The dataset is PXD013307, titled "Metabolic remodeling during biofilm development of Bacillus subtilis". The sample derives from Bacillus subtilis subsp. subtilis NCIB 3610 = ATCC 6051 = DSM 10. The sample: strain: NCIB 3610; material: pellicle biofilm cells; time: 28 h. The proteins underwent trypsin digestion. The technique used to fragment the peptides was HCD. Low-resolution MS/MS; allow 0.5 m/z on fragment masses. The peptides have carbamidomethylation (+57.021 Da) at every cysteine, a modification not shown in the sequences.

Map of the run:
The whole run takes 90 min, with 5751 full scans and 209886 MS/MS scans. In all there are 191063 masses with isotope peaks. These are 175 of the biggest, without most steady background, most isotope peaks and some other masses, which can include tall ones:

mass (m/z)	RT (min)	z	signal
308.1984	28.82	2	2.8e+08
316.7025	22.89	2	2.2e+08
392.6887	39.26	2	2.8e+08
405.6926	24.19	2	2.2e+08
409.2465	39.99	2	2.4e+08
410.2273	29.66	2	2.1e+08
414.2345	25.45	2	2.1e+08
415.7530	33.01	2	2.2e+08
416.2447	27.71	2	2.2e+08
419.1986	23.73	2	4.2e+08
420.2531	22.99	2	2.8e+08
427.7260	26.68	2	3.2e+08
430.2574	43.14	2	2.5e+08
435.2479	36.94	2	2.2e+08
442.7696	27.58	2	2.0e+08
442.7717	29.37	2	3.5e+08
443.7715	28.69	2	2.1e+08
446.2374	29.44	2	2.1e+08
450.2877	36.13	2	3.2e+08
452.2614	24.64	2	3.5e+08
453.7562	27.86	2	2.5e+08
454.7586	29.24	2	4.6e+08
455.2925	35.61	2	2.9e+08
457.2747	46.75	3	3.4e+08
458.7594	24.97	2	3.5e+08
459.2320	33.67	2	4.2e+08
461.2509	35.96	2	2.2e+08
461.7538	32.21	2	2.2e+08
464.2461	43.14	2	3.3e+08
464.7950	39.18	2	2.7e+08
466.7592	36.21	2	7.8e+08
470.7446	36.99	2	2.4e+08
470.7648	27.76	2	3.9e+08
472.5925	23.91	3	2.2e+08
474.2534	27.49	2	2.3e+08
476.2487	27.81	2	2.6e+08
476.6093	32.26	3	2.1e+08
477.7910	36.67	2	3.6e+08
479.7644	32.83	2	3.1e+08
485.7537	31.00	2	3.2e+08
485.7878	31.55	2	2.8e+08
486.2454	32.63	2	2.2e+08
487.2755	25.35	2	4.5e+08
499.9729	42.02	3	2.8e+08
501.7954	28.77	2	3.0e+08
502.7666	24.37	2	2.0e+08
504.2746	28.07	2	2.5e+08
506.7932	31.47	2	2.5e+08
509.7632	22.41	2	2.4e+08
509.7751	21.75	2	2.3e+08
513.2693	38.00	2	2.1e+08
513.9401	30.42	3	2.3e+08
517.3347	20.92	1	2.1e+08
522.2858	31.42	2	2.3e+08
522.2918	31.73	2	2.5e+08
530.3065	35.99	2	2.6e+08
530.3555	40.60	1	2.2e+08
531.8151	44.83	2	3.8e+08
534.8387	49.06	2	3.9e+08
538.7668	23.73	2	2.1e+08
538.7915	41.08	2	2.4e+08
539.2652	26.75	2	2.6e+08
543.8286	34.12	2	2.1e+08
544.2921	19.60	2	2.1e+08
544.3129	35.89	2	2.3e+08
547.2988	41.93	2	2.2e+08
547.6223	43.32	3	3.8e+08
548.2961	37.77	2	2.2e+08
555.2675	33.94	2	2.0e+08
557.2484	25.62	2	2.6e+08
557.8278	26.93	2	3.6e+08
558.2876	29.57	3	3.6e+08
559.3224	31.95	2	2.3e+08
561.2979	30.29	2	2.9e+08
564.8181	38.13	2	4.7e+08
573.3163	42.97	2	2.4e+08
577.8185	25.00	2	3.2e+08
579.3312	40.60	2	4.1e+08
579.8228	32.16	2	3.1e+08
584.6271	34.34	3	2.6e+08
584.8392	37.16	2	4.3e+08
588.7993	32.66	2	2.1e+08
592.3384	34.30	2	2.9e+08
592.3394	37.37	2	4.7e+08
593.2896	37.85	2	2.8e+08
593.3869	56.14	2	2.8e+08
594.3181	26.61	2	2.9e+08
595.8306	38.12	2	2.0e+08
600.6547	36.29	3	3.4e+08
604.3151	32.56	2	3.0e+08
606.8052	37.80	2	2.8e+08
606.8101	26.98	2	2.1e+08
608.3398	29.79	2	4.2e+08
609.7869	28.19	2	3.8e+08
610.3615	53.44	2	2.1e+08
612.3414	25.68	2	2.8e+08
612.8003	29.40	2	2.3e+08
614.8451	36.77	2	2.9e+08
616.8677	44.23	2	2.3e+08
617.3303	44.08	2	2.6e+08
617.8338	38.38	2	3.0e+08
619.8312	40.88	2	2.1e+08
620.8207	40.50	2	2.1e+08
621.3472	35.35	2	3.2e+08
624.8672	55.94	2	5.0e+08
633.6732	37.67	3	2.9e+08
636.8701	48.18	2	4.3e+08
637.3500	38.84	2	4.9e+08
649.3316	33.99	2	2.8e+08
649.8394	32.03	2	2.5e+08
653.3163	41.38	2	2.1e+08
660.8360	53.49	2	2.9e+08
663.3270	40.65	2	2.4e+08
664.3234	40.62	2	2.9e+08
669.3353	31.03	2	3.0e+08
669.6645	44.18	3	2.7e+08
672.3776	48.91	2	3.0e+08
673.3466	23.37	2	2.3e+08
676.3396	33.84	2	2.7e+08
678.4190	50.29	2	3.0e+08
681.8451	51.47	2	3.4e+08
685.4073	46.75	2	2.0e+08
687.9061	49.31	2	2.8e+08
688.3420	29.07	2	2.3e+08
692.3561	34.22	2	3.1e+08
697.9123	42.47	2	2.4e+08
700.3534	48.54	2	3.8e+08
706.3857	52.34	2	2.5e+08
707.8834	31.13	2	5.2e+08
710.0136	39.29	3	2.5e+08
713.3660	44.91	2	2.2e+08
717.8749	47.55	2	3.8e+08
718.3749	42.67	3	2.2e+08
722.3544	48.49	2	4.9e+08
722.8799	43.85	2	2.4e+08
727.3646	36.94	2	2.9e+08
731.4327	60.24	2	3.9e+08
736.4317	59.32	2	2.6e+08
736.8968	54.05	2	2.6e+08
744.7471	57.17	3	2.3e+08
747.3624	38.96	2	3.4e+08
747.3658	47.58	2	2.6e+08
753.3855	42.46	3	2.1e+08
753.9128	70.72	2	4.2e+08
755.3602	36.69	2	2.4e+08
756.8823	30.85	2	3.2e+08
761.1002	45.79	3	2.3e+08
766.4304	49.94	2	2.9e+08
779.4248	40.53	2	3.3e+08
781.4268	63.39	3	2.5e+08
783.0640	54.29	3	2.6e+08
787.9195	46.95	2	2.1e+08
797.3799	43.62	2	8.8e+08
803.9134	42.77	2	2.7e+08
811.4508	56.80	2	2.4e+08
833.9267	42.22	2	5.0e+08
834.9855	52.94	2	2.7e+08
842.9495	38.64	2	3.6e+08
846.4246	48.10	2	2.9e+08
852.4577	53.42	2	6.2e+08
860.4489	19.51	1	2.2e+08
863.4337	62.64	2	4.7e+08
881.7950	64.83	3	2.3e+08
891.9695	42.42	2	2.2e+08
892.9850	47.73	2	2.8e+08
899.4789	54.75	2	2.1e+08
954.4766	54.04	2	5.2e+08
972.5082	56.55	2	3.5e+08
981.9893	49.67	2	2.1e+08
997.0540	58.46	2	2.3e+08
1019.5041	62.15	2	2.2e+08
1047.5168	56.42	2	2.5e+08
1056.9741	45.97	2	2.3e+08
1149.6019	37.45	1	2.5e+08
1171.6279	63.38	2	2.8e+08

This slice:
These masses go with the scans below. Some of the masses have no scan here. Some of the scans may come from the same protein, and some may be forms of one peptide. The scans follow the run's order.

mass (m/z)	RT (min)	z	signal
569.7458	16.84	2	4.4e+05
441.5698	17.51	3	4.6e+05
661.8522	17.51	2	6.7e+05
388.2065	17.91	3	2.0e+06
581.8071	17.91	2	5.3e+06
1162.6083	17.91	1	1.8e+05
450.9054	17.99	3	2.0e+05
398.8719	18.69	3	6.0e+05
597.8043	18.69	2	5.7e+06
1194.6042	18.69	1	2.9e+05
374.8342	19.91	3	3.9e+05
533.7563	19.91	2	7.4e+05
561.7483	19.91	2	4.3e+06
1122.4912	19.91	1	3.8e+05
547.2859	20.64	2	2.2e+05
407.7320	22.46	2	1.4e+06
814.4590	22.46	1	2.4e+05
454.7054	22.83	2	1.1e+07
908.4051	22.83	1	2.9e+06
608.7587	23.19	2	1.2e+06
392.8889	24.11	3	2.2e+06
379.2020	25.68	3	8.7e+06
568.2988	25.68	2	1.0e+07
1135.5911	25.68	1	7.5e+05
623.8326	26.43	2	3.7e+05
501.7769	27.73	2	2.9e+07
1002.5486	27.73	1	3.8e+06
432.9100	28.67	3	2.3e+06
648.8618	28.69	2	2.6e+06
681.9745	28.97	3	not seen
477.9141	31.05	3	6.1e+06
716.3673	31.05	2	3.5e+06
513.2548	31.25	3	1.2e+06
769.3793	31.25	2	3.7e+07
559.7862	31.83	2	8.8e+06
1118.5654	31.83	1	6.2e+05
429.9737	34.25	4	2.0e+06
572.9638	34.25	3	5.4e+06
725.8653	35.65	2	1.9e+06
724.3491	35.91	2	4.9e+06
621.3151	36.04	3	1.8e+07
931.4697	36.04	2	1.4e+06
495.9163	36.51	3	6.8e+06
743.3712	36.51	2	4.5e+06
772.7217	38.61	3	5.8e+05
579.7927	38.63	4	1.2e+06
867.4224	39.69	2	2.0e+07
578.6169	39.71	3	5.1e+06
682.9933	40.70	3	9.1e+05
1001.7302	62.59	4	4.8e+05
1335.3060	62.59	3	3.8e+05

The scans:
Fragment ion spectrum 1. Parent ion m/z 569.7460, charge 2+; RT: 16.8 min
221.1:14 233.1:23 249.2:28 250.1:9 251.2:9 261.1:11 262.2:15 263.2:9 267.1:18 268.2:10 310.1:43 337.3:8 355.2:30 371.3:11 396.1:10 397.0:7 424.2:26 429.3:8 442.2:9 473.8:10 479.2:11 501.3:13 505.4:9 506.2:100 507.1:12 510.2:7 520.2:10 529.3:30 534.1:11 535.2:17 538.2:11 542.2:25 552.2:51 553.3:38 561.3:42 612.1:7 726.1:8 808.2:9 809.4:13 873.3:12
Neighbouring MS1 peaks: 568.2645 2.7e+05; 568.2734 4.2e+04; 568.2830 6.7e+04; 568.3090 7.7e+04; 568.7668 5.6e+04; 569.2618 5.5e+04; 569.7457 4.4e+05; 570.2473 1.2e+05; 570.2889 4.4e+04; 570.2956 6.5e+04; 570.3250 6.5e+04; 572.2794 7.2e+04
Best match: EHM(ox)NTTFDK, 90%
Matched peaks:
b2-18: 249.2
b2: 267.1
y2: 262.2
b3-18: 396.1
y8^2+: 505.4
b5-17: 612.1

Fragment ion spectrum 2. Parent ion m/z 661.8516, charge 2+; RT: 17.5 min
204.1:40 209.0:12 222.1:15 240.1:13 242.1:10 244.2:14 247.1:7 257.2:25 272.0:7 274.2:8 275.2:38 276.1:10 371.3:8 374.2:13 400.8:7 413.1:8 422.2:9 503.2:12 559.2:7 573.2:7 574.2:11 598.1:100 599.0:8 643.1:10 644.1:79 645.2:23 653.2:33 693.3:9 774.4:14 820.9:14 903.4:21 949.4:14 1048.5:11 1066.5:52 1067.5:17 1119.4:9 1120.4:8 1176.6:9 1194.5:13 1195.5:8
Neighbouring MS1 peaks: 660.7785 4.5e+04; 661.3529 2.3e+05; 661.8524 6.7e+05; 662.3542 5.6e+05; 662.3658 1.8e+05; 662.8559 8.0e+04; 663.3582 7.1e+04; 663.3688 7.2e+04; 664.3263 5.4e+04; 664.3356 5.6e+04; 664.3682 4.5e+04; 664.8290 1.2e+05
Best match: KKYEEAAEVAGK, 99%
Matched peaks:
y11^2+: 598.1
y10: 1066.5
y2: 204.1
y3: 275.2
precursor-18^2+: 653.2
b2: 257.2
y9: 903.4
y10 iso1: 1067.5
b8: 949.4
y8: 774.4
y4: 374.2
b2-17: 240.1
y11: 1194.5
y5: 503.2
b9: 1048.5
y6: 574.2
b11: 1176.6
b10: 1119.4
b10 iso1: 1120.4
y11 iso1: 1195.5

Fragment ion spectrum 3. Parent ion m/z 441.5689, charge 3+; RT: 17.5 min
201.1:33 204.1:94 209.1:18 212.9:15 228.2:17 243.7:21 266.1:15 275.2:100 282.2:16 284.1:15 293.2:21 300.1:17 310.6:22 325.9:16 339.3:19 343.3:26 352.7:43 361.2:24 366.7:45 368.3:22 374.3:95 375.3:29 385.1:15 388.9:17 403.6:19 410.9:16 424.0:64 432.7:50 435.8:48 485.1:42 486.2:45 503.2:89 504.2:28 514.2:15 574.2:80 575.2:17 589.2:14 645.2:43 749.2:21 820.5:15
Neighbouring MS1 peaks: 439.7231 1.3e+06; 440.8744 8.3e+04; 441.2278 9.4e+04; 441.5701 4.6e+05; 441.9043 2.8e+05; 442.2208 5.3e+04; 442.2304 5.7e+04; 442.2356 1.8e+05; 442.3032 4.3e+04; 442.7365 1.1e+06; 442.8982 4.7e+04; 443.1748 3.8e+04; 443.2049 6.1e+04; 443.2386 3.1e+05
Same neutral mass as scan 2, at another charge and at about the same time. The peaks in common include that scan's y2, y3, y4, y5 and y6.
Best match: KKYEEAAEVAGK, 99%
Matched peaks:
y3: 275.2
y4: 374.3
y2: 204.1
y5: 503.2
y6: 574.2
precursor-18^3+: 435.8
y7: 645.2
y5 iso1: 504.2
b6: 749.2
y6 iso1: 575.2
b7^2+: 410.9
b7: 820.5

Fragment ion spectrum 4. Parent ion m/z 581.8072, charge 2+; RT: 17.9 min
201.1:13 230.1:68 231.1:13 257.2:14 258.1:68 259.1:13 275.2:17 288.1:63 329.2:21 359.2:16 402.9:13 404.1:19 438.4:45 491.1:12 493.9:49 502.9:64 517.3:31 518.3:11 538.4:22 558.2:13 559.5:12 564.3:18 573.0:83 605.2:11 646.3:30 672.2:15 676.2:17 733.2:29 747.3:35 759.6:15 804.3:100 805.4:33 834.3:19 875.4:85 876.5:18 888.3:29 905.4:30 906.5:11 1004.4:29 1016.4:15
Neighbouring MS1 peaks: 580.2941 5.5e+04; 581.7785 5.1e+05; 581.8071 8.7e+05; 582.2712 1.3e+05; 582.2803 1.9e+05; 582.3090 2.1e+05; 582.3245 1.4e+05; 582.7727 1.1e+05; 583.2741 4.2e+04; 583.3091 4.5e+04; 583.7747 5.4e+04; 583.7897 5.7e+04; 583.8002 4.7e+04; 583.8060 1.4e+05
Best match: SAEAGTELTRK, 99%
Matched peaks:
y7: 804.3
y8: 875.4
precursor-18^2+: 573.0
y9^2+: 502.9
b3: 288.1
y8^2+: 438.4
y6: 747.3
y7 iso1: 805.4
y4: 517.3
y5: 646.3
y9: 1004.4
y10^2+: 538.4
y3: 404.1
y8 iso1: 876.5
b4: 359.2
b10: 1016.4
y7^2+: 402.9
y4 iso1: 518.3

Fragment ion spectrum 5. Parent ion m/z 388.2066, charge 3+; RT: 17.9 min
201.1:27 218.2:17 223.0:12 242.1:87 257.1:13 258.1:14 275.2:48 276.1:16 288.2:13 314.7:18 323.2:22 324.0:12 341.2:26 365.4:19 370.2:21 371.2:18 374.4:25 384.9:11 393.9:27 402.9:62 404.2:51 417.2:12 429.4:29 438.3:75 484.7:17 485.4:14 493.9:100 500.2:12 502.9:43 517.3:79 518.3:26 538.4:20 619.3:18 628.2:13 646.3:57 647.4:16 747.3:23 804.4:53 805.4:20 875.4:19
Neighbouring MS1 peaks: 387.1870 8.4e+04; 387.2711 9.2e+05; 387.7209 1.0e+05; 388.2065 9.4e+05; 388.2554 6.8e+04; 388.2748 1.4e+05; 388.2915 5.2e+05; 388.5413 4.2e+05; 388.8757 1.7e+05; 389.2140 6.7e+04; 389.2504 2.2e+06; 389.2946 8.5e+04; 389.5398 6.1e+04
Same neutral mass as scan 4, in a different charge state and at about the same time. Shared peaks include scan 4's y5, y6, y7, y7^2+, y8, y8^2+, y9^2+ and y10^2+.
Best match: SAEAGTELTRK, 99%
Matched peaks:
y9-18^2+: 493.9
y4: 517.3
y8^2+: 438.3
y7^2+: 402.9
y5: 646.3
y7: 804.4
y3: 404.2
y9^2+: 502.9
y8-18^2+: 429.4
y4 iso1: 518.3
y6^2+: 374.4
y6: 747.3
y10^2+: 538.4
y7 iso1: 805.4
y8: 875.4
b7-18^2+ or y5-18^2+: 314.7
y5 iso1: 647.4
b3: 288.2
b7-18: 628.2

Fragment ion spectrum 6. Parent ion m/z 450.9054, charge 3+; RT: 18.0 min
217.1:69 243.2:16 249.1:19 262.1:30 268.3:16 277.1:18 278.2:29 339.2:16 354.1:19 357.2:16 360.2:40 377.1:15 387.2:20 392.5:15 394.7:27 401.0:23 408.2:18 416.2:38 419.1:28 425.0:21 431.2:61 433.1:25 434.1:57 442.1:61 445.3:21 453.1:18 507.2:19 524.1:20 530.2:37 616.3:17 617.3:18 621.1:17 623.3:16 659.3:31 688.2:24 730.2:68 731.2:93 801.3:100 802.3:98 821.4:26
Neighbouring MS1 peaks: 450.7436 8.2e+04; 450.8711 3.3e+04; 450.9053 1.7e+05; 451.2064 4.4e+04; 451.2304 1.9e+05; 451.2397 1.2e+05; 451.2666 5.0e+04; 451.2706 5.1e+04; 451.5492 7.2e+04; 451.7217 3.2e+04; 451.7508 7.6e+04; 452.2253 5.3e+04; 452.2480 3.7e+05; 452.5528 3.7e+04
Best match: KYEEAAEVAGKR, 99%
Matched peaks:
y8: 801.3
y7: 730.2
y4: 431.2
y3: 360.2
y5: 530.2
y6: 659.3
b7: 821.4
y10^3+: 354.1
b5: 621.1

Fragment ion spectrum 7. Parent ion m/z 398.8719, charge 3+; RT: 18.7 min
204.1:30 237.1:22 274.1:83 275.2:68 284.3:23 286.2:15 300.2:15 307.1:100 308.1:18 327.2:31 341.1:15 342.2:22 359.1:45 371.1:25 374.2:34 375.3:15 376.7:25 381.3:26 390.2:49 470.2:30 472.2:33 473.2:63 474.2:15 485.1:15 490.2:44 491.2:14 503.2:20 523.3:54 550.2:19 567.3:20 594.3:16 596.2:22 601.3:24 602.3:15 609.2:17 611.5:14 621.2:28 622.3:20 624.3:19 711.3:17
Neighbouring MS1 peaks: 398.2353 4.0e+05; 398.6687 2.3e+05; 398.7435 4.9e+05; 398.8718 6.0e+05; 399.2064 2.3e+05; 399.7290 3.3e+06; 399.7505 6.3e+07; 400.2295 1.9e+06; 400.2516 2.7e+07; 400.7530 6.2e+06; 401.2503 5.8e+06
Compared with scan 3, the neutral mass is about 128.09 Da lighter. Recurring here: that scan's y2, y3, y4 and y5. Moved by the same mass: that scan's b6 to 621.2 (b5 here).
Best match: KYEEAAEVAGK, 99%
Matched peaks:
b2-18: 274.1
y3: 275.2
y4: 374.2
y2: 204.1
b5: 621.2
y5: 503.2
b4: 550.2

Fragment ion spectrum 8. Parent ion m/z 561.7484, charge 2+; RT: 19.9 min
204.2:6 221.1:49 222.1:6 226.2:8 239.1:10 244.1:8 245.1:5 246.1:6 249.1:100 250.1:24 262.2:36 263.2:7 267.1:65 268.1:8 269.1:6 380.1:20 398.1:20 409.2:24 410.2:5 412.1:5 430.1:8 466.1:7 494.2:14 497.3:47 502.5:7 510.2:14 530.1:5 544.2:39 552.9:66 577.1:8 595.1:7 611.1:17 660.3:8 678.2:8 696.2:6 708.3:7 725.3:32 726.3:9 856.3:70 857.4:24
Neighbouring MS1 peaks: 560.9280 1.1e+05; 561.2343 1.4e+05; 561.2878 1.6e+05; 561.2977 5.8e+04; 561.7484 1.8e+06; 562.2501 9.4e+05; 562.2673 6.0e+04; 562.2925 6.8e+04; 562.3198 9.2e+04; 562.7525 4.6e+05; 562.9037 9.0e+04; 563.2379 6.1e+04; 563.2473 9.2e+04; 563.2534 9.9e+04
Relative to scan 1, the neutral mass is about 16.00 Da lighter. Recurring here: that scan's b2 and y2. Shifted by that mass, divided by the ion's charge: that scan's y8^2+ to 497.3.
Best match: EHMNTTFDK, 99%
Matched peaks:
b2-18: 249.1
y7: 856.3
precursor-18^2+: 552.9
b2: 267.1
y8^2+: 497.3
y2: 262.2
y6: 725.3
y3: 409.2
y7 iso1: 857.4
b3: 398.1
b3-18: 380.1
y5: 611.1
b4-18: 494.2
y4: 510.2
a2: 239.1
y6 iso1: 726.3
y2-18: 244.1
b5-18: 595.1
y6-17: 708.3
b6-18: 696.2
y3 iso1: 410.2

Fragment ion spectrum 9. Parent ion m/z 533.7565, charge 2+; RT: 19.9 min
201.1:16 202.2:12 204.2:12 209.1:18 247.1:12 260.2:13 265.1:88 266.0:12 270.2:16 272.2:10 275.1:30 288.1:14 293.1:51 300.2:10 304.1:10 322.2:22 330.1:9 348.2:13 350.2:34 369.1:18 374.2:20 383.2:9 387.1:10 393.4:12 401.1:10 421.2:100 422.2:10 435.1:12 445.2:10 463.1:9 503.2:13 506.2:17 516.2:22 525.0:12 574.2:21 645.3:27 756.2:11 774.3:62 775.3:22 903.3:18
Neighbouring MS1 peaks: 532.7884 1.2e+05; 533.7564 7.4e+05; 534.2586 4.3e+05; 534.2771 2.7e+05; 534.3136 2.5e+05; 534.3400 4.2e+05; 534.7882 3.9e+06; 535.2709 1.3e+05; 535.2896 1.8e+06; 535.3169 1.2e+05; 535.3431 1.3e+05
Relative to scan 7, this peptide measures about 128.10 Da lighter. Recurring here: scan 7's y2, y3, y4 and y5.
Best match: YEEAAEVAGK, 99%
Matched peaks:
a2: 265.1
y8: 774.3
b2: 293.1
y3: 275.1
y7: 645.3
y8 iso1: 775.3
y6: 574.2
y4: 374.2
y9: 903.3
y5: 503.2
y2: 204.2
precursor-18^2+: 525.0

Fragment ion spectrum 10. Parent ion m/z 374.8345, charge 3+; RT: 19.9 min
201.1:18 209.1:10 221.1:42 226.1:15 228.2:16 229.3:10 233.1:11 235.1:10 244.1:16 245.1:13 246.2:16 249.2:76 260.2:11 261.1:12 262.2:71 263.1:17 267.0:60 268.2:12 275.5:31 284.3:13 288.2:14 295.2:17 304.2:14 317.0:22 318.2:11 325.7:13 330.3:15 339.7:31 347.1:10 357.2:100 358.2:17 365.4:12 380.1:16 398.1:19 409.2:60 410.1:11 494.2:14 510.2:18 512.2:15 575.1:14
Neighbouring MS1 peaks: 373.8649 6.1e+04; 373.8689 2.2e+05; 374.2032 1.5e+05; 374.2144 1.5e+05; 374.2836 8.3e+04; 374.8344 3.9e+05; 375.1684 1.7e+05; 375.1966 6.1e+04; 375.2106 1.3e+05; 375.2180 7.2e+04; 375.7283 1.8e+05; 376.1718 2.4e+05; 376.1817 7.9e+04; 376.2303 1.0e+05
The same neutral mass as scan 8, in a different charge state and at about the same time. Shared peaks include that scan's b2, b3, y2, y3 and y4.
Best match: EHMNTTFDK, 99%
Matched peaks:
y2: 262.2
b2: 267.0
y3: 409.2
b3: 398.1
y4: 510.2
y2-18: 244.1
b3-18: 380.1
b4: 512.2
b4-18: 494.2
y3 iso1: 410.1

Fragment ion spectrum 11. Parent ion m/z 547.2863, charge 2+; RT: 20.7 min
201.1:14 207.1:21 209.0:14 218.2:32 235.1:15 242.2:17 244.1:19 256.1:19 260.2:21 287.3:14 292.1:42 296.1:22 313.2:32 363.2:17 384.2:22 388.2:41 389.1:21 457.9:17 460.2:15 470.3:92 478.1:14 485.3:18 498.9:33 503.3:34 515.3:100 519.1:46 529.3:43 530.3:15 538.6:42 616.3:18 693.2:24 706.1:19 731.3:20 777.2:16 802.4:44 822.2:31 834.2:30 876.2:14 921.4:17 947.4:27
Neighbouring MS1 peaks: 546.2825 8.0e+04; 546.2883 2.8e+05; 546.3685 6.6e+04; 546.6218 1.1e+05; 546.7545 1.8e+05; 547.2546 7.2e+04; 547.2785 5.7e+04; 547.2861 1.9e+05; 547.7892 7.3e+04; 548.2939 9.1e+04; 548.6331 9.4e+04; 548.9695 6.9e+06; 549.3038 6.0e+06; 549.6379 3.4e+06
Best match: unidentified

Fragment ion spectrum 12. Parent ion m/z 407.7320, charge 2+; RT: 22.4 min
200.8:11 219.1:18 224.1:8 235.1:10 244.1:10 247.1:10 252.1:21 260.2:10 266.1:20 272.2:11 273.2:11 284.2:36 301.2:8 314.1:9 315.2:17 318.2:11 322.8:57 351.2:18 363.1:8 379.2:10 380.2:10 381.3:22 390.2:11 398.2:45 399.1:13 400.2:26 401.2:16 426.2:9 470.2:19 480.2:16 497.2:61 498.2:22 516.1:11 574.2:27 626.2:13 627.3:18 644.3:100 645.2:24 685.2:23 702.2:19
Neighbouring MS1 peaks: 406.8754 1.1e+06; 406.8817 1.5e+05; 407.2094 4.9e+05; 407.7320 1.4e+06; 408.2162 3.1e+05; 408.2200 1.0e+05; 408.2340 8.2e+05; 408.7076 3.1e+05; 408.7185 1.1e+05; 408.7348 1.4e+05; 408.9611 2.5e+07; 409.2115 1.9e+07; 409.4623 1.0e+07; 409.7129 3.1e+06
Best match: GLFVNHK, 95%
Matched peaks:
y5: 644.3
y4: 497.2
y5^2+: 322.8
y3: 398.2
y2: 284.2
y5 iso1: 645.2
y4 iso1: 498.2
y2-18: 266.1
y5-17: 627.3
y4-17: 480.2
y3 iso1: 399.1
b3: 318.2
y3-18: 380.2
y6^2+: 379.2

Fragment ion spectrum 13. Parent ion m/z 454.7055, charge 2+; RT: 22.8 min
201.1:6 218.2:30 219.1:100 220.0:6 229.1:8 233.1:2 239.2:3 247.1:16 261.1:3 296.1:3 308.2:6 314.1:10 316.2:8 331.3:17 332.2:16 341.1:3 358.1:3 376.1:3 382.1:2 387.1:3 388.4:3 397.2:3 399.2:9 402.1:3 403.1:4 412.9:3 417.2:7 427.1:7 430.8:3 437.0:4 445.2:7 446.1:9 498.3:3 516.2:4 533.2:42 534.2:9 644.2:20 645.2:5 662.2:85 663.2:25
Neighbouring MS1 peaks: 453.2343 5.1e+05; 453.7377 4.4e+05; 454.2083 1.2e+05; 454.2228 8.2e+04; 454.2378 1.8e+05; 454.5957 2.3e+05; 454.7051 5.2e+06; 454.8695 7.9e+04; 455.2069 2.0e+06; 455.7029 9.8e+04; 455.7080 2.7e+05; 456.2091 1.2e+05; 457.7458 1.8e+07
Best match: DMESDIAK, 99%
Matched peaks:
a2: 219.1
y6: 662.2
y5: 533.2
y2: 218.2
y6 iso1: 663.2
y6-18: 644.2
y3: 331.3
b2: 247.1
y3-17: 314.1
y5 iso1: 534.2
b2-18: 229.1
b4-18: 445.2
y2-17: 201.1
y5-17: 516.2
b3-18: 358.1
b3: 376.1

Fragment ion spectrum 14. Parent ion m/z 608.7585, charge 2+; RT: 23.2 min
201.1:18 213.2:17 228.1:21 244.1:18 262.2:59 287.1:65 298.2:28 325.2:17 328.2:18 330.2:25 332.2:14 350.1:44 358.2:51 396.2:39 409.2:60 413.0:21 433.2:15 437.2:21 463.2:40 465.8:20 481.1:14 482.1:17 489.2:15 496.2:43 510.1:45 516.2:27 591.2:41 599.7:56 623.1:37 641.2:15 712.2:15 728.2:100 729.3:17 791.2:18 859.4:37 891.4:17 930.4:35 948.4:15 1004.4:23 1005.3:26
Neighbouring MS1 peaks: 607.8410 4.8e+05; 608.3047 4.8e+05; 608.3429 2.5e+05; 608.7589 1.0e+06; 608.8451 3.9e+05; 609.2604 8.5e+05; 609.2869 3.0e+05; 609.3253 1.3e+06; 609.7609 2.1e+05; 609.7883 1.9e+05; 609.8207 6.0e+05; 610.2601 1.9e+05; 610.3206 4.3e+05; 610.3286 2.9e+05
Best match: TGQAMPDHCLS, 90%
Matched peaks:
y6: 728.2
b3: 287.1
precursor-18^2+: 599.7
b4: 358.2
y7: 859.4
y8: 930.4
y4: 516.2
a4: 330.2
y8^2+: 465.8
y2-18: 201.1
y6 iso1: 729.3
b5: 489.2

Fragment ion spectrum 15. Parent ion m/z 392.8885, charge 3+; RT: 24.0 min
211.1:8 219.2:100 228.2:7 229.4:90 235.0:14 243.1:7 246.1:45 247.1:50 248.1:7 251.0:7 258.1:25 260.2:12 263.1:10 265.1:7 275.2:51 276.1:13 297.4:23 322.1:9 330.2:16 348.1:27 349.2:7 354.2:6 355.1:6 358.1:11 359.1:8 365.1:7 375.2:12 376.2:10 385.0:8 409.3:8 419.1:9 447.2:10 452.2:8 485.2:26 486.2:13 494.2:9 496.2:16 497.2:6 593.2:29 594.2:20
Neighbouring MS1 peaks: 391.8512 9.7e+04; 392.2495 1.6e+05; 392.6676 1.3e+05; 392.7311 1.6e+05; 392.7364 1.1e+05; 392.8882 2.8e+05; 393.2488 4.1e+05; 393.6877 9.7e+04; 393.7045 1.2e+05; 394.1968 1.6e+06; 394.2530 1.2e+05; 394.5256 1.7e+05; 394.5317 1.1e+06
Best match: HHPLVPSYVK, 75%
Matched peaks:
b2: 275.2
a2: 247.1
y2: 246.1
y5: 593.2
b4: 485.2
y5^2+: 297.4
y4: 496.2
y8^2+: 452.2
y3: 409.3
b4^2+: 243.1
b3-18: 354.2
y4 iso1: 497.2

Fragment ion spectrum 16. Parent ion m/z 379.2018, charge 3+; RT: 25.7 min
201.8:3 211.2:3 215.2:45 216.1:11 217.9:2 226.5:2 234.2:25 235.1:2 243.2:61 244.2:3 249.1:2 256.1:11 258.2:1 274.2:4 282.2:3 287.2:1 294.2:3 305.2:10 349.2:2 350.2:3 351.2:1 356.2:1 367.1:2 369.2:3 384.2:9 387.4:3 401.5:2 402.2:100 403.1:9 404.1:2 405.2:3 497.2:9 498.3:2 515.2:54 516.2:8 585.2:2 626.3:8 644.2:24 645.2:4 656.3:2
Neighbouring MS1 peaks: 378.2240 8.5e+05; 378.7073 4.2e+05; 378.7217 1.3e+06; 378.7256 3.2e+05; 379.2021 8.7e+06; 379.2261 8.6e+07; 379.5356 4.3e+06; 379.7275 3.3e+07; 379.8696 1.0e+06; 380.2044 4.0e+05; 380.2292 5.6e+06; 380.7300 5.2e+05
Best match: QHTIAYQFK, 90%
Matched peaks:
b3-17: 350.2
y3-17: 405.2
y2: 294.2
b2-17: 249.1
y4: 585.2

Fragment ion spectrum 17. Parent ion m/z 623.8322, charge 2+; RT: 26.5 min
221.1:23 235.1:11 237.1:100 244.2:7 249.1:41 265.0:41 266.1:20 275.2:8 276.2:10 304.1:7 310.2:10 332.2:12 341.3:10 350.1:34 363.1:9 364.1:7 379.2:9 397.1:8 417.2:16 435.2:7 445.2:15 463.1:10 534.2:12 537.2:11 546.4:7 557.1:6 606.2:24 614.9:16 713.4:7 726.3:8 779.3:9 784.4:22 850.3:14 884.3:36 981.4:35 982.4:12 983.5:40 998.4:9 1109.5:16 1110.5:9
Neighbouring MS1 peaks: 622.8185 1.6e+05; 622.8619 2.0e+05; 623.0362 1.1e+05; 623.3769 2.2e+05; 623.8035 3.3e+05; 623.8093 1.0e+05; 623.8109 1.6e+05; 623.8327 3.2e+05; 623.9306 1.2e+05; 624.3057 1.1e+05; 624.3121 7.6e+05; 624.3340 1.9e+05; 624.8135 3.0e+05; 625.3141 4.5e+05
Best match: (pyro)-QHTIAYQFKK, 99%
Matched peaks:
b2: 249.1
b3: 350.1
a2: 221.1
y6: 784.4
precursor-18^2+: 614.9
b4-18: 445.2
b5: 534.2
b3-18: 332.2
b4: 463.1
y8: 998.4
y2: 275.2
y5: 713.4
a4: 435.2

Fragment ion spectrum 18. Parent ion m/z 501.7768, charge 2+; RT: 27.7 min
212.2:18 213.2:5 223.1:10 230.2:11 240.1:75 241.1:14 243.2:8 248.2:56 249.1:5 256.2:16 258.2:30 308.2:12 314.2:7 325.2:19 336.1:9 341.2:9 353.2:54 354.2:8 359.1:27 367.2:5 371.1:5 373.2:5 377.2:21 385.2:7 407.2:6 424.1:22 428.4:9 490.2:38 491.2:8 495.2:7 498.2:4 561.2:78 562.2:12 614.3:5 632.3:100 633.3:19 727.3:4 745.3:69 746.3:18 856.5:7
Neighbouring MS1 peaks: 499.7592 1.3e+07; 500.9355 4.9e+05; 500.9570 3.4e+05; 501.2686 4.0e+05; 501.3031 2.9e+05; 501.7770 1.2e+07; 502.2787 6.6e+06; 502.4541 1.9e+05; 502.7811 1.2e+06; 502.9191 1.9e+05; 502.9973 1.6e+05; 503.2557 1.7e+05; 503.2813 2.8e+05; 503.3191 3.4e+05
Best match: EQLAALETK, 99%
Matched peaks:
y6: 632.3
y5: 561.2
y7: 745.3
y2: 248.2
y4: 490.2
b2: 258.2
y3-18: 359.1
b4-18: 424.1
y3: 377.2
y6 iso1: 633.3
y7 iso1: 746.3
y5 iso1: 562.2
a2 or y2-18: 230.2
y8-18^2+: 428.4
y4 iso1: 491.2
b5-18: 495.2
b3: 371.1
y7^2+: 373.2
y6-18: 614.3

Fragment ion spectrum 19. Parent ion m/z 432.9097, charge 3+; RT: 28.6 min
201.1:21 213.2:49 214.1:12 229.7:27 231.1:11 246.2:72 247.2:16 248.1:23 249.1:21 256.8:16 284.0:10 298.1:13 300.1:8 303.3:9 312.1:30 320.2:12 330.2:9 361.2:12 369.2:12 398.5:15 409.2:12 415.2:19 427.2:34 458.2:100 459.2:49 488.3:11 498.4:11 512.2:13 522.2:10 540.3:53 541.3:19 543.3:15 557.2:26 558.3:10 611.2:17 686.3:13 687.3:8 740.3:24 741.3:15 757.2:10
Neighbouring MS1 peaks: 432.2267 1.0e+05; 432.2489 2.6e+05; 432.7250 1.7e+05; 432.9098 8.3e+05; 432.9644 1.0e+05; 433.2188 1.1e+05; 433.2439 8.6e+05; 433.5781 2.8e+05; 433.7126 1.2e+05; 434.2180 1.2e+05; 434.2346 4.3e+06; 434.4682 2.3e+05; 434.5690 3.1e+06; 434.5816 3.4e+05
Best match: GGKPSIAEVPDVK, 99%
Matched peaks:
y4: 458.2
y2: 246.2
b6: 540.3
b5: 427.2
a4: 312.1
y4^2+: 229.7
y5: 557.2
b8 or y7-17: 740.3
b6 iso1: 541.3
b7: 611.2
y6: 686.3
y3: 361.2
b5-18: 409.2
b6-18: 522.2
y5 iso1: 558.3

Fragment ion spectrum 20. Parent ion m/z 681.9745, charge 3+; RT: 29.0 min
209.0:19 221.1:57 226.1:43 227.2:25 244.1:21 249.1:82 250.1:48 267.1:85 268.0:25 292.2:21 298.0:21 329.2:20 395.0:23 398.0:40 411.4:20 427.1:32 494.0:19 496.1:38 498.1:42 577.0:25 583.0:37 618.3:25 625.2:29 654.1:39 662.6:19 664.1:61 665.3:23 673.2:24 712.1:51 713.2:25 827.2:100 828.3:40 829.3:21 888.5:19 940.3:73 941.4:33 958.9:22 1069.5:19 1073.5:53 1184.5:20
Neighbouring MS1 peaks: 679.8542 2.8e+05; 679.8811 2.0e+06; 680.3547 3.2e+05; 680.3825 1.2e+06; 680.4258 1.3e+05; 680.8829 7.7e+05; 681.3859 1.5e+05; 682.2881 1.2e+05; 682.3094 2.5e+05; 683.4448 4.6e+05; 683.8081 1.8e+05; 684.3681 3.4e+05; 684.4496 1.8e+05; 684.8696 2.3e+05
Best match: EHMNTTFDKIDSESAYR, 99%
Matched peaks:
y7: 827.2
b2: 267.1
y8: 940.3
y6: 712.1
b3: 398.0
y7 iso1: 828.3
y4: 496.1
y8 iso1: 941.4
y5: 625.2
y6 iso1: 713.2
b4-18: 494.0

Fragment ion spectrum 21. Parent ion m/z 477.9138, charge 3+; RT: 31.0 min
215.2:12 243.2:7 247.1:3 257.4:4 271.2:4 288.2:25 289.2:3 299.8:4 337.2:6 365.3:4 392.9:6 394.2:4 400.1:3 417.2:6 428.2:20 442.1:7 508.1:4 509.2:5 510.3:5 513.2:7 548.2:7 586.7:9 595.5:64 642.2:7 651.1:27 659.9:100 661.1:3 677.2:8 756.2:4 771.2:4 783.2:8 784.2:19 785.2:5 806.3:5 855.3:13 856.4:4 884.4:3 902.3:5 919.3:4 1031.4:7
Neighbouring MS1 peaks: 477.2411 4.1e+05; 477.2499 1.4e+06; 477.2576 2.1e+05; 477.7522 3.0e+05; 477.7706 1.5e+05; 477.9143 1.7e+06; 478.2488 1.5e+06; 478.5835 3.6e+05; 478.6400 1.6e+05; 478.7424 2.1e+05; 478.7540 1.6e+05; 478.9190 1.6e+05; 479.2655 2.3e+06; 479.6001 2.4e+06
Best match: IENRIEEMEIR, 99%
Matched peaks:
y10^2+: 659.9
y9^2+: 595.5
y10-18^2+ or y10-17^2+: 651.1
y2: 288.2
a2: 215.2
y9-17^2+ or y9-18^2+: 586.7
y5: 677.2
b2: 243.2
y4: 548.2
b4: 513.2
y3: 417.2
y6: 806.3
y7-17: 902.3
b8^2+: 508.1
y7: 919.3
y2-17: 271.2
y3-17: 400.1
b7: 884.4

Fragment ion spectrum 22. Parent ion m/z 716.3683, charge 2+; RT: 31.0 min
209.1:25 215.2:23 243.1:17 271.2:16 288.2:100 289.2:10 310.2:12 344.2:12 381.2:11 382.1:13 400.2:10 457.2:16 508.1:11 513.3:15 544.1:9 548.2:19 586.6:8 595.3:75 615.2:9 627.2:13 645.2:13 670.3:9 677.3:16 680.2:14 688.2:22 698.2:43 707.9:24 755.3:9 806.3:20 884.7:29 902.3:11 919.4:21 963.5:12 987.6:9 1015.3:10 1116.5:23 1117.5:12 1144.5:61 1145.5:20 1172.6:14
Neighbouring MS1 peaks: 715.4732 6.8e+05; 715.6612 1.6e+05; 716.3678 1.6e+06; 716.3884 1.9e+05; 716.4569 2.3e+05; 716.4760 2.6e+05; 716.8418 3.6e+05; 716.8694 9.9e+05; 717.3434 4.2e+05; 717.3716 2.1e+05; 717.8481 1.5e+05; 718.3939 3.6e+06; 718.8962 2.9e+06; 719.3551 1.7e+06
Same neutral mass as scan 21, at another charge and at about the same time. Shared peaks include scan 21's b2, b4, y2, y4, y5, y6, y7 and y9^2+.
Best match: IENRIEEMEIR, 99%
Matched peaks:
y2: 288.2
y9^2+: 595.3
b9: 1144.5
a2: 215.2
a9: 1116.5
y7: 919.4
y6: 806.3
b9 iso1: 1145.5
y4: 548.2
b2: 243.1
y5: 677.3
y2-17: 271.2
b4: 513.3
y3-17: 400.2
b6: 755.3

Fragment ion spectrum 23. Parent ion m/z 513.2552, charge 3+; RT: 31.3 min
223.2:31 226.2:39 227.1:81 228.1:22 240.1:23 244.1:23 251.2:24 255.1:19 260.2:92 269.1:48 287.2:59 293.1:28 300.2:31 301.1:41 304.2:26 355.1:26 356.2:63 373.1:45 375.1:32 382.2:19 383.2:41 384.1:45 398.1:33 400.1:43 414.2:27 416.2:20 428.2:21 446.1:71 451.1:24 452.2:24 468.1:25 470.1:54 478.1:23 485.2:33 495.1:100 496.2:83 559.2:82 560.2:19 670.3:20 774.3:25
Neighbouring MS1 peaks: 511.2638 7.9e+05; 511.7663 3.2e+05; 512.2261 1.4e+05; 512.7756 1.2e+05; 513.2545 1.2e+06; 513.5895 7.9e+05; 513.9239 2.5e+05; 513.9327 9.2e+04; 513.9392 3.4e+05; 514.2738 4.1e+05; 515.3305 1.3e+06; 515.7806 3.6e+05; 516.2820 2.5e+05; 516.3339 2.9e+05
Best match: ASYEQANSQLADLK, 90%
Matched peaks:
y2: 260.2
y5: 559.2
y4: 446.1
y3: 375.1
b3-18: 304.2
y7: 774.3
b4: 451.1
y4-18: 428.2
y6-17: 670.3
y5 iso1: 560.2

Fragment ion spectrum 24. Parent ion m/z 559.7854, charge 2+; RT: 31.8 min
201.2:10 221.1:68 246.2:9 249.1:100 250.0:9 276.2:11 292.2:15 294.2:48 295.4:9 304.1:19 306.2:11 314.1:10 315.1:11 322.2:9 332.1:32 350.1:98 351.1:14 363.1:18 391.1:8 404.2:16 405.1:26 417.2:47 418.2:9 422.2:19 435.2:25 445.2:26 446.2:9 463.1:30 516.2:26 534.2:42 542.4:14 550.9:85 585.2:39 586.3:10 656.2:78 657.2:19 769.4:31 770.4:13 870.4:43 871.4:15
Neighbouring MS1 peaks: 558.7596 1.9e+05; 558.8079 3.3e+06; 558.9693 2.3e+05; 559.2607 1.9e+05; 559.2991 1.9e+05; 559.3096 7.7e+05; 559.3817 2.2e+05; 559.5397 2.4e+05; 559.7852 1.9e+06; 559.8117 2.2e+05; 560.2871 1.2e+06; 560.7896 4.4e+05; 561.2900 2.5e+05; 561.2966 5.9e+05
Against scan 17, this peptide measures about 128.09 Da lighter. Shared peaks include that scan's b2, b3, b4 and b5. Moved by the same mass: scan 17's y5 to 585.2 (y4 here), y6 to 656.2 (y5 here), y8 to 870.4 (y7 here).
Best match: (pyro)-QHTIAYQFK, 99%
Matched peaks:
b2: 249.1
b3: 350.1
precursor-18^2+: 550.9
y5: 656.2
a2: 221.1
y2: 294.2
y7: 870.4
b5: 534.2
y4: 585.2
b3-18: 332.1
y6: 769.4
b4: 463.1
y3-17: 405.1
b4-18: 445.2
b5-18: 516.2
a4: 435.2
y3: 422.2
y5 iso1: 657.2
y3-18: 404.2
y7 iso1: 871.4
b3 iso1: 351.1
y6 iso1: 770.4
y2-18: 276.2
y4 iso1: 586.3
a3: 322.2

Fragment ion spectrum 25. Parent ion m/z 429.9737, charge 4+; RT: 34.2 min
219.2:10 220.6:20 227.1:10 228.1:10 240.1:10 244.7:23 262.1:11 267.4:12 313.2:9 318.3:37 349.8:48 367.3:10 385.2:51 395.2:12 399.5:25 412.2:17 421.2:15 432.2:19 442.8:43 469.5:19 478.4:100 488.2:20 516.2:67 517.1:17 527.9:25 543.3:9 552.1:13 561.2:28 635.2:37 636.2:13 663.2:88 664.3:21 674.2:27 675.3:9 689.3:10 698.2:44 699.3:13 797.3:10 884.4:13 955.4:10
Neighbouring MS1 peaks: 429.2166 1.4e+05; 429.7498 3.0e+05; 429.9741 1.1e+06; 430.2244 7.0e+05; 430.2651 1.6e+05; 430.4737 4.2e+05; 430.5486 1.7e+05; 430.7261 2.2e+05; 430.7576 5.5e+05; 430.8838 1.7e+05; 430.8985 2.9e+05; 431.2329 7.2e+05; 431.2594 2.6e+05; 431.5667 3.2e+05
Best match: IRDMFVASVHEGLDK, 99%
Matched peaks:
y9^2+: 478.4
b5: 663.2
b4: 516.2
b3: 385.2
y6^2+: 349.8
y6: 698.2
y8^2+: 442.8
y5: 561.2
y7^2+: 399.5
y10^2+: 527.9
b5 iso1: 664.3
a4: 488.2
y4: 432.2
b4 iso1: 517.1
y8: 884.4
y6 iso1: 699.3
y2: 262.1
y7: 797.3
y9: 955.4
y5-18: 543.3

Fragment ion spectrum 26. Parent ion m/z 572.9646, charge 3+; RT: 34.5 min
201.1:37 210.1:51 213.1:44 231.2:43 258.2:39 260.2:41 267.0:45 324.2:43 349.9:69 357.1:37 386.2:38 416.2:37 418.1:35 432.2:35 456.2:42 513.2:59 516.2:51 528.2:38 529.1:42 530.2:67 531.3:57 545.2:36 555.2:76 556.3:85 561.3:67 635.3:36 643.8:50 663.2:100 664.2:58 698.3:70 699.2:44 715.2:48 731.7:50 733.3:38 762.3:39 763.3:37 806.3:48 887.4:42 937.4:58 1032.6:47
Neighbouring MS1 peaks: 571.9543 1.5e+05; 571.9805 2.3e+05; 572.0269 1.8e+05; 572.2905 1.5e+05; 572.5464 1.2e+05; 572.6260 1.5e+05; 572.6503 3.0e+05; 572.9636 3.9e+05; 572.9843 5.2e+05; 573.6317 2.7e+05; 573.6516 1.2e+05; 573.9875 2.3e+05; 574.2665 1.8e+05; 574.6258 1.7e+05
Same neutral mass as scan 25, in a different charge state and at about the same time. Shared peaks include scan 25's b4, b5, y4, y5, y6 and y10^2+.
Best match: IRDMFVASVHEGLDK, 90%
Matched peaks:
b5: 663.2
y6: 698.3
y5: 561.3
b4: 516.2
b6: 762.3
y10^2+: 528.2
a3: 357.1
y4: 432.2

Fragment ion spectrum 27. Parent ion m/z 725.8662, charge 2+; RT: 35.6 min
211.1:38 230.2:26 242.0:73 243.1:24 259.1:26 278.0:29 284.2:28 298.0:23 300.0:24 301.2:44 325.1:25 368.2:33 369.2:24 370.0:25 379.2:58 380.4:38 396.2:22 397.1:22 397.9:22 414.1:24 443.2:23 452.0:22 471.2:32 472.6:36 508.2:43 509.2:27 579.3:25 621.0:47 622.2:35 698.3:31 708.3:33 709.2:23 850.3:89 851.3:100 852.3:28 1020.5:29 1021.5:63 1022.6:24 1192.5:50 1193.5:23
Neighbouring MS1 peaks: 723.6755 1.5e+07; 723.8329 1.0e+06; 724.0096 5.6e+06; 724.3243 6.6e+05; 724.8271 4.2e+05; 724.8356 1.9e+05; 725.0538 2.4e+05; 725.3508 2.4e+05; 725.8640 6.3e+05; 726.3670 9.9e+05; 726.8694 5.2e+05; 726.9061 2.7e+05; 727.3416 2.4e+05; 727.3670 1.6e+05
Best match: TSAGNGLTQLETMK, 90%
Matched peaks:
y7: 850.3
b3-18: 242.0
y3: 379.2
y4: 508.2
y2: 278.0
y9: 1020.5
b4-17: 300.0
b5-17: 414.1

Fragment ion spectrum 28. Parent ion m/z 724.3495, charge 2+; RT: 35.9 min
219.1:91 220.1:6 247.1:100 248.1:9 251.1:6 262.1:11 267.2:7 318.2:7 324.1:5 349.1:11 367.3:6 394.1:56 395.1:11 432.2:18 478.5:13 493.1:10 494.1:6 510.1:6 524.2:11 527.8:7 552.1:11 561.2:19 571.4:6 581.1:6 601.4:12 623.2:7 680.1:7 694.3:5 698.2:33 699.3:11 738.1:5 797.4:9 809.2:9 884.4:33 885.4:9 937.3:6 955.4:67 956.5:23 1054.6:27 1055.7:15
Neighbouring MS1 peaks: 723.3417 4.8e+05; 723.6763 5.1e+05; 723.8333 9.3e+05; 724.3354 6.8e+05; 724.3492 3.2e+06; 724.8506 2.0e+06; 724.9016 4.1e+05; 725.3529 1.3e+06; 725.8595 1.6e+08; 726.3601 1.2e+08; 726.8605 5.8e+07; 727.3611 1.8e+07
Against scan 25, this peptide measures about 269.18 Da lighter. Recurring here: scan 25's y4, y5, y6, y7, y8, y9, y9^2+ and y10^2+. Moved by the same mass: scan 25's b4 to 247.1 (b2 here), b5 to 394.1 (b3 here).
Best match: DMFVASVHEGLDK, 99%
Matched peaks:
b2: 247.1
a2: 219.1
y9: 955.4
b3: 394.1
y6: 698.2
y8: 884.4
y10: 1054.6
y9 iso1: 956.5
y5: 561.2
y4: 432.2
y10 iso1: 1055.7
y9^2+: 478.5
y11^2+: 601.4
b3 iso1: 395.1
y6 iso1: 699.3
y2: 262.1
b4: 493.1
y8 iso1: 885.4
y7: 797.4
a6: 623.2
y10^2+: 527.8
y9-18: 937.3

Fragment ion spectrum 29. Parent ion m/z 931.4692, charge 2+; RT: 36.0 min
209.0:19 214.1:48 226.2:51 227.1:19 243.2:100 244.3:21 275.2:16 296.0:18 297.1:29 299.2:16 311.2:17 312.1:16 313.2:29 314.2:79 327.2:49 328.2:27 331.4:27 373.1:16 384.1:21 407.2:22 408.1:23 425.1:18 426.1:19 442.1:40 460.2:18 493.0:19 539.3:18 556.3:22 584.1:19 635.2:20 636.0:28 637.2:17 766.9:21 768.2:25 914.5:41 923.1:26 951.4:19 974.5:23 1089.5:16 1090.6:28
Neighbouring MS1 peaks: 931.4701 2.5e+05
Best match: NQAQLAFDAGEEELAKK, 90%
Matched peaks:
b2: 243.2
b3: 314.2
b2-17: 226.2
b4: 442.1
b3-17: 297.1
y9: 974.5
b4-17: 425.1
b3-18: 296.0
y2: 275.2
y10: 1089.5

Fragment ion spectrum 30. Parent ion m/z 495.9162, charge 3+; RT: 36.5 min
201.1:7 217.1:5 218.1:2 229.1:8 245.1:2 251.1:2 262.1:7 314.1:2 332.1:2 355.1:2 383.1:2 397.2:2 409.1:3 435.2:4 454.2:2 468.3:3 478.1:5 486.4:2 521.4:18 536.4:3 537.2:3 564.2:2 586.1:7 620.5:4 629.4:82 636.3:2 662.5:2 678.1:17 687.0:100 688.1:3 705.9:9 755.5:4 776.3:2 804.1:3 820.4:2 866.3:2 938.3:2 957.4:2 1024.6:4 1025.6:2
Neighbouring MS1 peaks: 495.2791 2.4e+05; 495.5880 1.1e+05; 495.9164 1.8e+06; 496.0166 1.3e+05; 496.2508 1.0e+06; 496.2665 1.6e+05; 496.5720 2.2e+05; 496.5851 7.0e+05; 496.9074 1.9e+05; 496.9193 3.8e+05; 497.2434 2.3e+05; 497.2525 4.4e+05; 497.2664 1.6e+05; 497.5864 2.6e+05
Best match: IDSESAYREFLR, 99%
Matched peaks:
y11^2+: 687.0
y10^2+: 629.4
y8^2+: 521.4
y11-18^2+: 678.1
b2: 229.1
a2: 201.1
y9^2+: 586.1
y7^2+: 478.1
y3: 435.2
y8-17: 1024.6
y8-17 iso1: 1025.6

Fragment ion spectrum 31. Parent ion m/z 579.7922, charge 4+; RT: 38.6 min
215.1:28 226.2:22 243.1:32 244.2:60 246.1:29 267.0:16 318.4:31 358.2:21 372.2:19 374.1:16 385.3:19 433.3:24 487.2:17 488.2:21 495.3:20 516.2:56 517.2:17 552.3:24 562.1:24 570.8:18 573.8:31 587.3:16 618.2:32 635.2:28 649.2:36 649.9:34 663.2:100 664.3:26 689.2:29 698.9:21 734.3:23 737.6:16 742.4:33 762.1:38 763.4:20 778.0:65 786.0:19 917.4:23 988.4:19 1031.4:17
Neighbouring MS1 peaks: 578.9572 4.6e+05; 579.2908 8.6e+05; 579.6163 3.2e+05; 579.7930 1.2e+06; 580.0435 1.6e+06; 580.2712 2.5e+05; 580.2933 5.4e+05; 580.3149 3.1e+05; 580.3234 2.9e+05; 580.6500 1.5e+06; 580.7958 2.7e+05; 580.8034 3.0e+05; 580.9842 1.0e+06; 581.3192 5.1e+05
Against scan 26, this peptide measures about 599.27 Da heavier. Shared peaks include that scan's b4 and b5. Shifted by that mass: that scan's y4 to 1031.4 (y9 here).
Best match: IRDMFVASVHEGLDKMENPK, 99%
Matched peaks:
b5: 663.2
y14^2+: 778.0
y2: 244.2
b4: 516.2
y11^2+: 649.2
y13^2+: 742.4
y5: 618.2
b5 iso1: 664.3
y15^3+: 552.3
y11^3+: 433.3
y2-18: 226.2
y12^2+: 698.9
y3: 358.2
a4 or y8^2+: 488.2
y13^3+: 495.3
b3: 385.3
b14^2+: 786.0
b4 iso1: 517.2
y4: 487.2
y9: 1031.4

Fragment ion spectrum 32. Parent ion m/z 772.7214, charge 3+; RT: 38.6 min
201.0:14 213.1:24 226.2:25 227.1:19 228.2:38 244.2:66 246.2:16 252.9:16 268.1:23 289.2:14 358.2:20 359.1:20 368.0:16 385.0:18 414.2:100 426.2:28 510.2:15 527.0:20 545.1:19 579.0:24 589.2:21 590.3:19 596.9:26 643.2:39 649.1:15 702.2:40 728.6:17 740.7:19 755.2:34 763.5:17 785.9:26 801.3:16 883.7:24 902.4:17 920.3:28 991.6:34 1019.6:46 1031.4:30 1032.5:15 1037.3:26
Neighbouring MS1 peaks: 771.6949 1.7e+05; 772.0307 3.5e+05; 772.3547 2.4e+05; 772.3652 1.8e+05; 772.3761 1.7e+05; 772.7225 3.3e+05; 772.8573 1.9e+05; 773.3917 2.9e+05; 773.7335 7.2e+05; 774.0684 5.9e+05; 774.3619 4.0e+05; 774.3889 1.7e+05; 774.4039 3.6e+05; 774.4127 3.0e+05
Same neutral mass as scan 31, in a different charge state and at about the same time. The peaks in common include that scan's b14^2+, y2, y3 and y9.
Best match: IRDMFVASVHEGLDKMENPK, 90%
Matched peaks:
y2: 244.2
b9: 1019.6
b11^2+: 643.2
a9: 991.6
y9: 1031.4
b14^2+: 785.9
b18^2+: 1037.3
y2-18: 226.2
b10^2+: 579.0
y3: 358.2
b8-18: 902.4
b13^2+: 728.6
b9^2+: 510.2
y9 iso1: 1032.5

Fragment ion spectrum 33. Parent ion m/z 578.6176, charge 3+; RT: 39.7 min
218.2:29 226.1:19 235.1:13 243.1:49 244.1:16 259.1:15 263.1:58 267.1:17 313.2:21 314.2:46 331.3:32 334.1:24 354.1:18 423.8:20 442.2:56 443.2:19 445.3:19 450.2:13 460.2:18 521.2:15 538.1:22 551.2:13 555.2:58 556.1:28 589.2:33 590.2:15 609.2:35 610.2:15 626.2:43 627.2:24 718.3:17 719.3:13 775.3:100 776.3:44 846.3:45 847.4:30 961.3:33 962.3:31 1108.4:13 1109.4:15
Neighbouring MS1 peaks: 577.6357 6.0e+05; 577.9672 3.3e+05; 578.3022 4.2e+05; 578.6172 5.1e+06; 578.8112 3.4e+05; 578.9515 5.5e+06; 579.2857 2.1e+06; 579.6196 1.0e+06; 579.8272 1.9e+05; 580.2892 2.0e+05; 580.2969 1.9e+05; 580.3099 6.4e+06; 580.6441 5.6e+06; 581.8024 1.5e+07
Relative to scan 29, the neutral mass is about 128.09 Da lighter. Recurring here: that scan's b2 and b4. Shifted by that mass: that scan's y9 to 846.3 (y8 here), y10 to 961.3 (y9 here).
Best match: NQAQLAFDAGEEELAK, 99%
Matched peaks:
y7: 775.3
b5: 555.2
b4: 442.2
b2: 243.1
y8: 846.3
y7 iso1: 776.3
b6: 626.2
b6-17: 609.2
y9: 961.3
y5: 589.2
y3: 331.3
y8 iso1: 847.4
b5 iso1: 556.1
y3-18: 313.2
y8^2+: 423.8
b2-17: 226.1
y4: 460.2
y6: 718.3
b6-17 iso1: 610.2
y10: 1108.4

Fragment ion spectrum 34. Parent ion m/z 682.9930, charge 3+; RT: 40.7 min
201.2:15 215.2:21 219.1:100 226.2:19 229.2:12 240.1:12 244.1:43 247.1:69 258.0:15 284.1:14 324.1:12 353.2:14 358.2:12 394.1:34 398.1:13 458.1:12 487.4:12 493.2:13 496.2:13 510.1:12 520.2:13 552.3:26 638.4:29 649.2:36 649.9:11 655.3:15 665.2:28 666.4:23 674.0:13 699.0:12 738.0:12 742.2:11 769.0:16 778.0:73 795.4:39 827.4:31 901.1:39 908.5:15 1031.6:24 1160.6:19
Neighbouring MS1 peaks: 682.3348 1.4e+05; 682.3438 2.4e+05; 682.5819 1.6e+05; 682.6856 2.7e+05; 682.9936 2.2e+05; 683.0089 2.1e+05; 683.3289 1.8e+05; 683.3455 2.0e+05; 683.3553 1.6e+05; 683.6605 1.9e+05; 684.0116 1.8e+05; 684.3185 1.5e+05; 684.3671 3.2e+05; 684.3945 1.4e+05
Against scan 31, this peptide measures about 269.18 Da lighter. Shared peaks include that scan's y2, y3, y9, y11^2+, y12^2+, y13^2+, y14^2+ and y15^3+. Moved by the same mass: that scan's b4 to 247.1 (b2 here), b5 to 394.1 (b3 here).
Best match: DMFVASVHEGLDKMENPK, 99%
Matched peaks:
a2: 219.1
y14^2+: 778.0
b2: 247.1
y2: 244.1
y16^2+: 901.1
y11^2+: 649.2
b3: 394.1
y15^2+: 827.4
y15^3+: 552.3
y9: 1031.6
y10: 1160.6
y2-18: 226.2
y14-18^2+: 769.0
b4: 493.2
y12^2+: 699.0
y3: 358.2
y13^2+: 742.2

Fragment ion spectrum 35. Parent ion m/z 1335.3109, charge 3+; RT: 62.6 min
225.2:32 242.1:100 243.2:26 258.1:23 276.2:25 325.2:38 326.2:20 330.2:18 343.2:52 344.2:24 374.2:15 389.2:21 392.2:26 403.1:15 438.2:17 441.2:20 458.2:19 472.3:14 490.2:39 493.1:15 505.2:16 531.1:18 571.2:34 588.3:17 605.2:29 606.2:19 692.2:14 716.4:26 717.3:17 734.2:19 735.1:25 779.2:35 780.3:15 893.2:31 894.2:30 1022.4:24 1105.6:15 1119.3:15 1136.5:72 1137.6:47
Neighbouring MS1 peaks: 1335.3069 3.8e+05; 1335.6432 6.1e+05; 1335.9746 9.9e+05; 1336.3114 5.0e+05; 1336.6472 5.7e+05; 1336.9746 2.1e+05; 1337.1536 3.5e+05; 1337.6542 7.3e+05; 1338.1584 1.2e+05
Best match: IQTLDYLFQNCKPEFLGGTVDEWLNENSSDTIEK, 90%
Matched peaks:
b2: 242.1
y10: 1136.5
b3: 343.2
y10 iso1: 1137.6
y4: 490.2
b3-18: 325.2
y7: 779.2
b5: 571.2
y8: 893.2
y5: 605.2
b6-18: 716.4
y2: 276.2
y9: 1022.4
y2-18: 258.1
y3: 389.2
b6: 734.2
b4-18: 438.2
y5-17: 588.3
y7 iso1: 780.3
y4-18: 472.3
y6: 692.2

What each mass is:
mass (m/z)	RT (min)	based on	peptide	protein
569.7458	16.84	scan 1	EHM(ox)NTTFDK	liaH
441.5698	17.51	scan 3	KKYEEAAEVAGK	liaH
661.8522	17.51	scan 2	KKYEEAAEVAGK	liaH
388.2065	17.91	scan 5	SAEAGTELTRK	liaH
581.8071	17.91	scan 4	SAEAGTELTRK	liaH
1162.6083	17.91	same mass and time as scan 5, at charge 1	SAEAGTELTRK	liaH
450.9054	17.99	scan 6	KYEEAAEVAGKR	liaH
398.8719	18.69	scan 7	KYEEAAEVAGK	liaH
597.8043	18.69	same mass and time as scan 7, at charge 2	KYEEAAEVAGK	liaH
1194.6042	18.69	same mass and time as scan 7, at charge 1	KYEEAAEVAGK	liaH
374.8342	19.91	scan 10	EHMNTTFDK	liaH
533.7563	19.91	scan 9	YEEAAEVAGK	liaH
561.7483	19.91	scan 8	EHMNTTFDK	liaH
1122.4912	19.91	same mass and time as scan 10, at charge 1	EHMNTTFDK	liaH
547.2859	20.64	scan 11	not assigned	-
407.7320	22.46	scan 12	GLFVNHK	ybcF
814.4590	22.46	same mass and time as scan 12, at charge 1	GLFVNHK	ybcF
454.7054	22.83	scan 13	DMESDIAK	liaH
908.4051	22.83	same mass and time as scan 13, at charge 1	DMESDIAK	liaH
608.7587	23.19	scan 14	TGQAMPDHCLS	ybcF
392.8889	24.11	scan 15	HHPLVPSYVK (uncertain)	ybcF, if the peptide is right
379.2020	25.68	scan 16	QHTIAYQFK	liaH
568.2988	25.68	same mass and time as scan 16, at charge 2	QHTIAYQFK	liaH
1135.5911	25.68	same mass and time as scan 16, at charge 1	QHTIAYQFK	liaH
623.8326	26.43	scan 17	(pyro)-QHTIAYQFKK	liaH
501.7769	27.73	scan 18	EQLAALETK	liaH
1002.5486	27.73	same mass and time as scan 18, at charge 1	EQLAALETK	liaH
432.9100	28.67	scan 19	GGKPSIAEVPDVK	ybcF
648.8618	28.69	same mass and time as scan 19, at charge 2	GGKPSIAEVPDVK	ybcF
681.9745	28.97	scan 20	EHMNTTFDKIDSESAYR	liaH
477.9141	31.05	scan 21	IENRIEEMEIR	liaH
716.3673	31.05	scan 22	IENRIEEMEIR	liaH
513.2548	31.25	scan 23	ASYEQANSQLADLK	liaH
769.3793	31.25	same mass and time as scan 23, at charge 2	ASYEQANSQLADLK	liaH
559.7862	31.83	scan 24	(pyro)-QHTIAYQFK	liaH
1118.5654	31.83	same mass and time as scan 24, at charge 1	(pyro)-QHTIAYQFK	liaH
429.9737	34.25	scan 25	IRDMFVASVHEGLDK	liaH
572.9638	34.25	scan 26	IRDMFVASVHEGLDK	liaH
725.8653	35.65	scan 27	TSAGNGLTQLETMK	ybcF
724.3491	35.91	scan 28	DMFVASVHEGLDK	liaH
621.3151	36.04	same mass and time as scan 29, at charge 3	NQAQLAFDAGEEELAKK	liaH
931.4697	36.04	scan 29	NQAQLAFDAGEEELAKK	liaH
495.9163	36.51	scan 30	IDSESAYREFLR	liaH
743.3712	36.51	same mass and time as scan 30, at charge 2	IDSESAYREFLR	liaH
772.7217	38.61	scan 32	IRDMFVASVHEGLDKMENPK	liaH
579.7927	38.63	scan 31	IRDMFVASVHEGLDKMENPK	liaH
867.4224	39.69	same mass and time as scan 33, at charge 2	NQAQLAFDAGEEELAK	liaH
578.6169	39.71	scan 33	NQAQLAFDAGEEELAK	liaH
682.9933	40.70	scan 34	DMFVASVHEGLDKMENPK	liaH
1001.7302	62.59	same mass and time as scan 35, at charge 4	IQTLDYLFQNCKPEFLGGTVDEWLNENSSDTIEK	ybcF
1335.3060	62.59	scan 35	IQTLDYLFQNCKPEFLGGTVDEWLNENSSDTIEK	ybcF

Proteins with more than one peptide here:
- Scans 1, 2, 3, 4, 5, 6, 7, 8, 9, 10, 13, 16, 17, 18, 20, 21, 22, 23, 24, 25, 26, 28, 29, 30, 31, 32, 33 and 34: 20 peptides of Protein LiaH (liaH, O32201). These scans cover residues 6-25, 34-41, 49-70, 72-88, 105-127, 149-180 and 186-196 of its 225 residues.
- Scans 12, 14, 19, 27 and 35: 5 peptides of Putative carbonic anhydrase-like protein YbcF (ybcF, O34823). These scans cover residues 77-90, 93-126 and 145-175 of its 175 residues. Scan 15 may belong here too.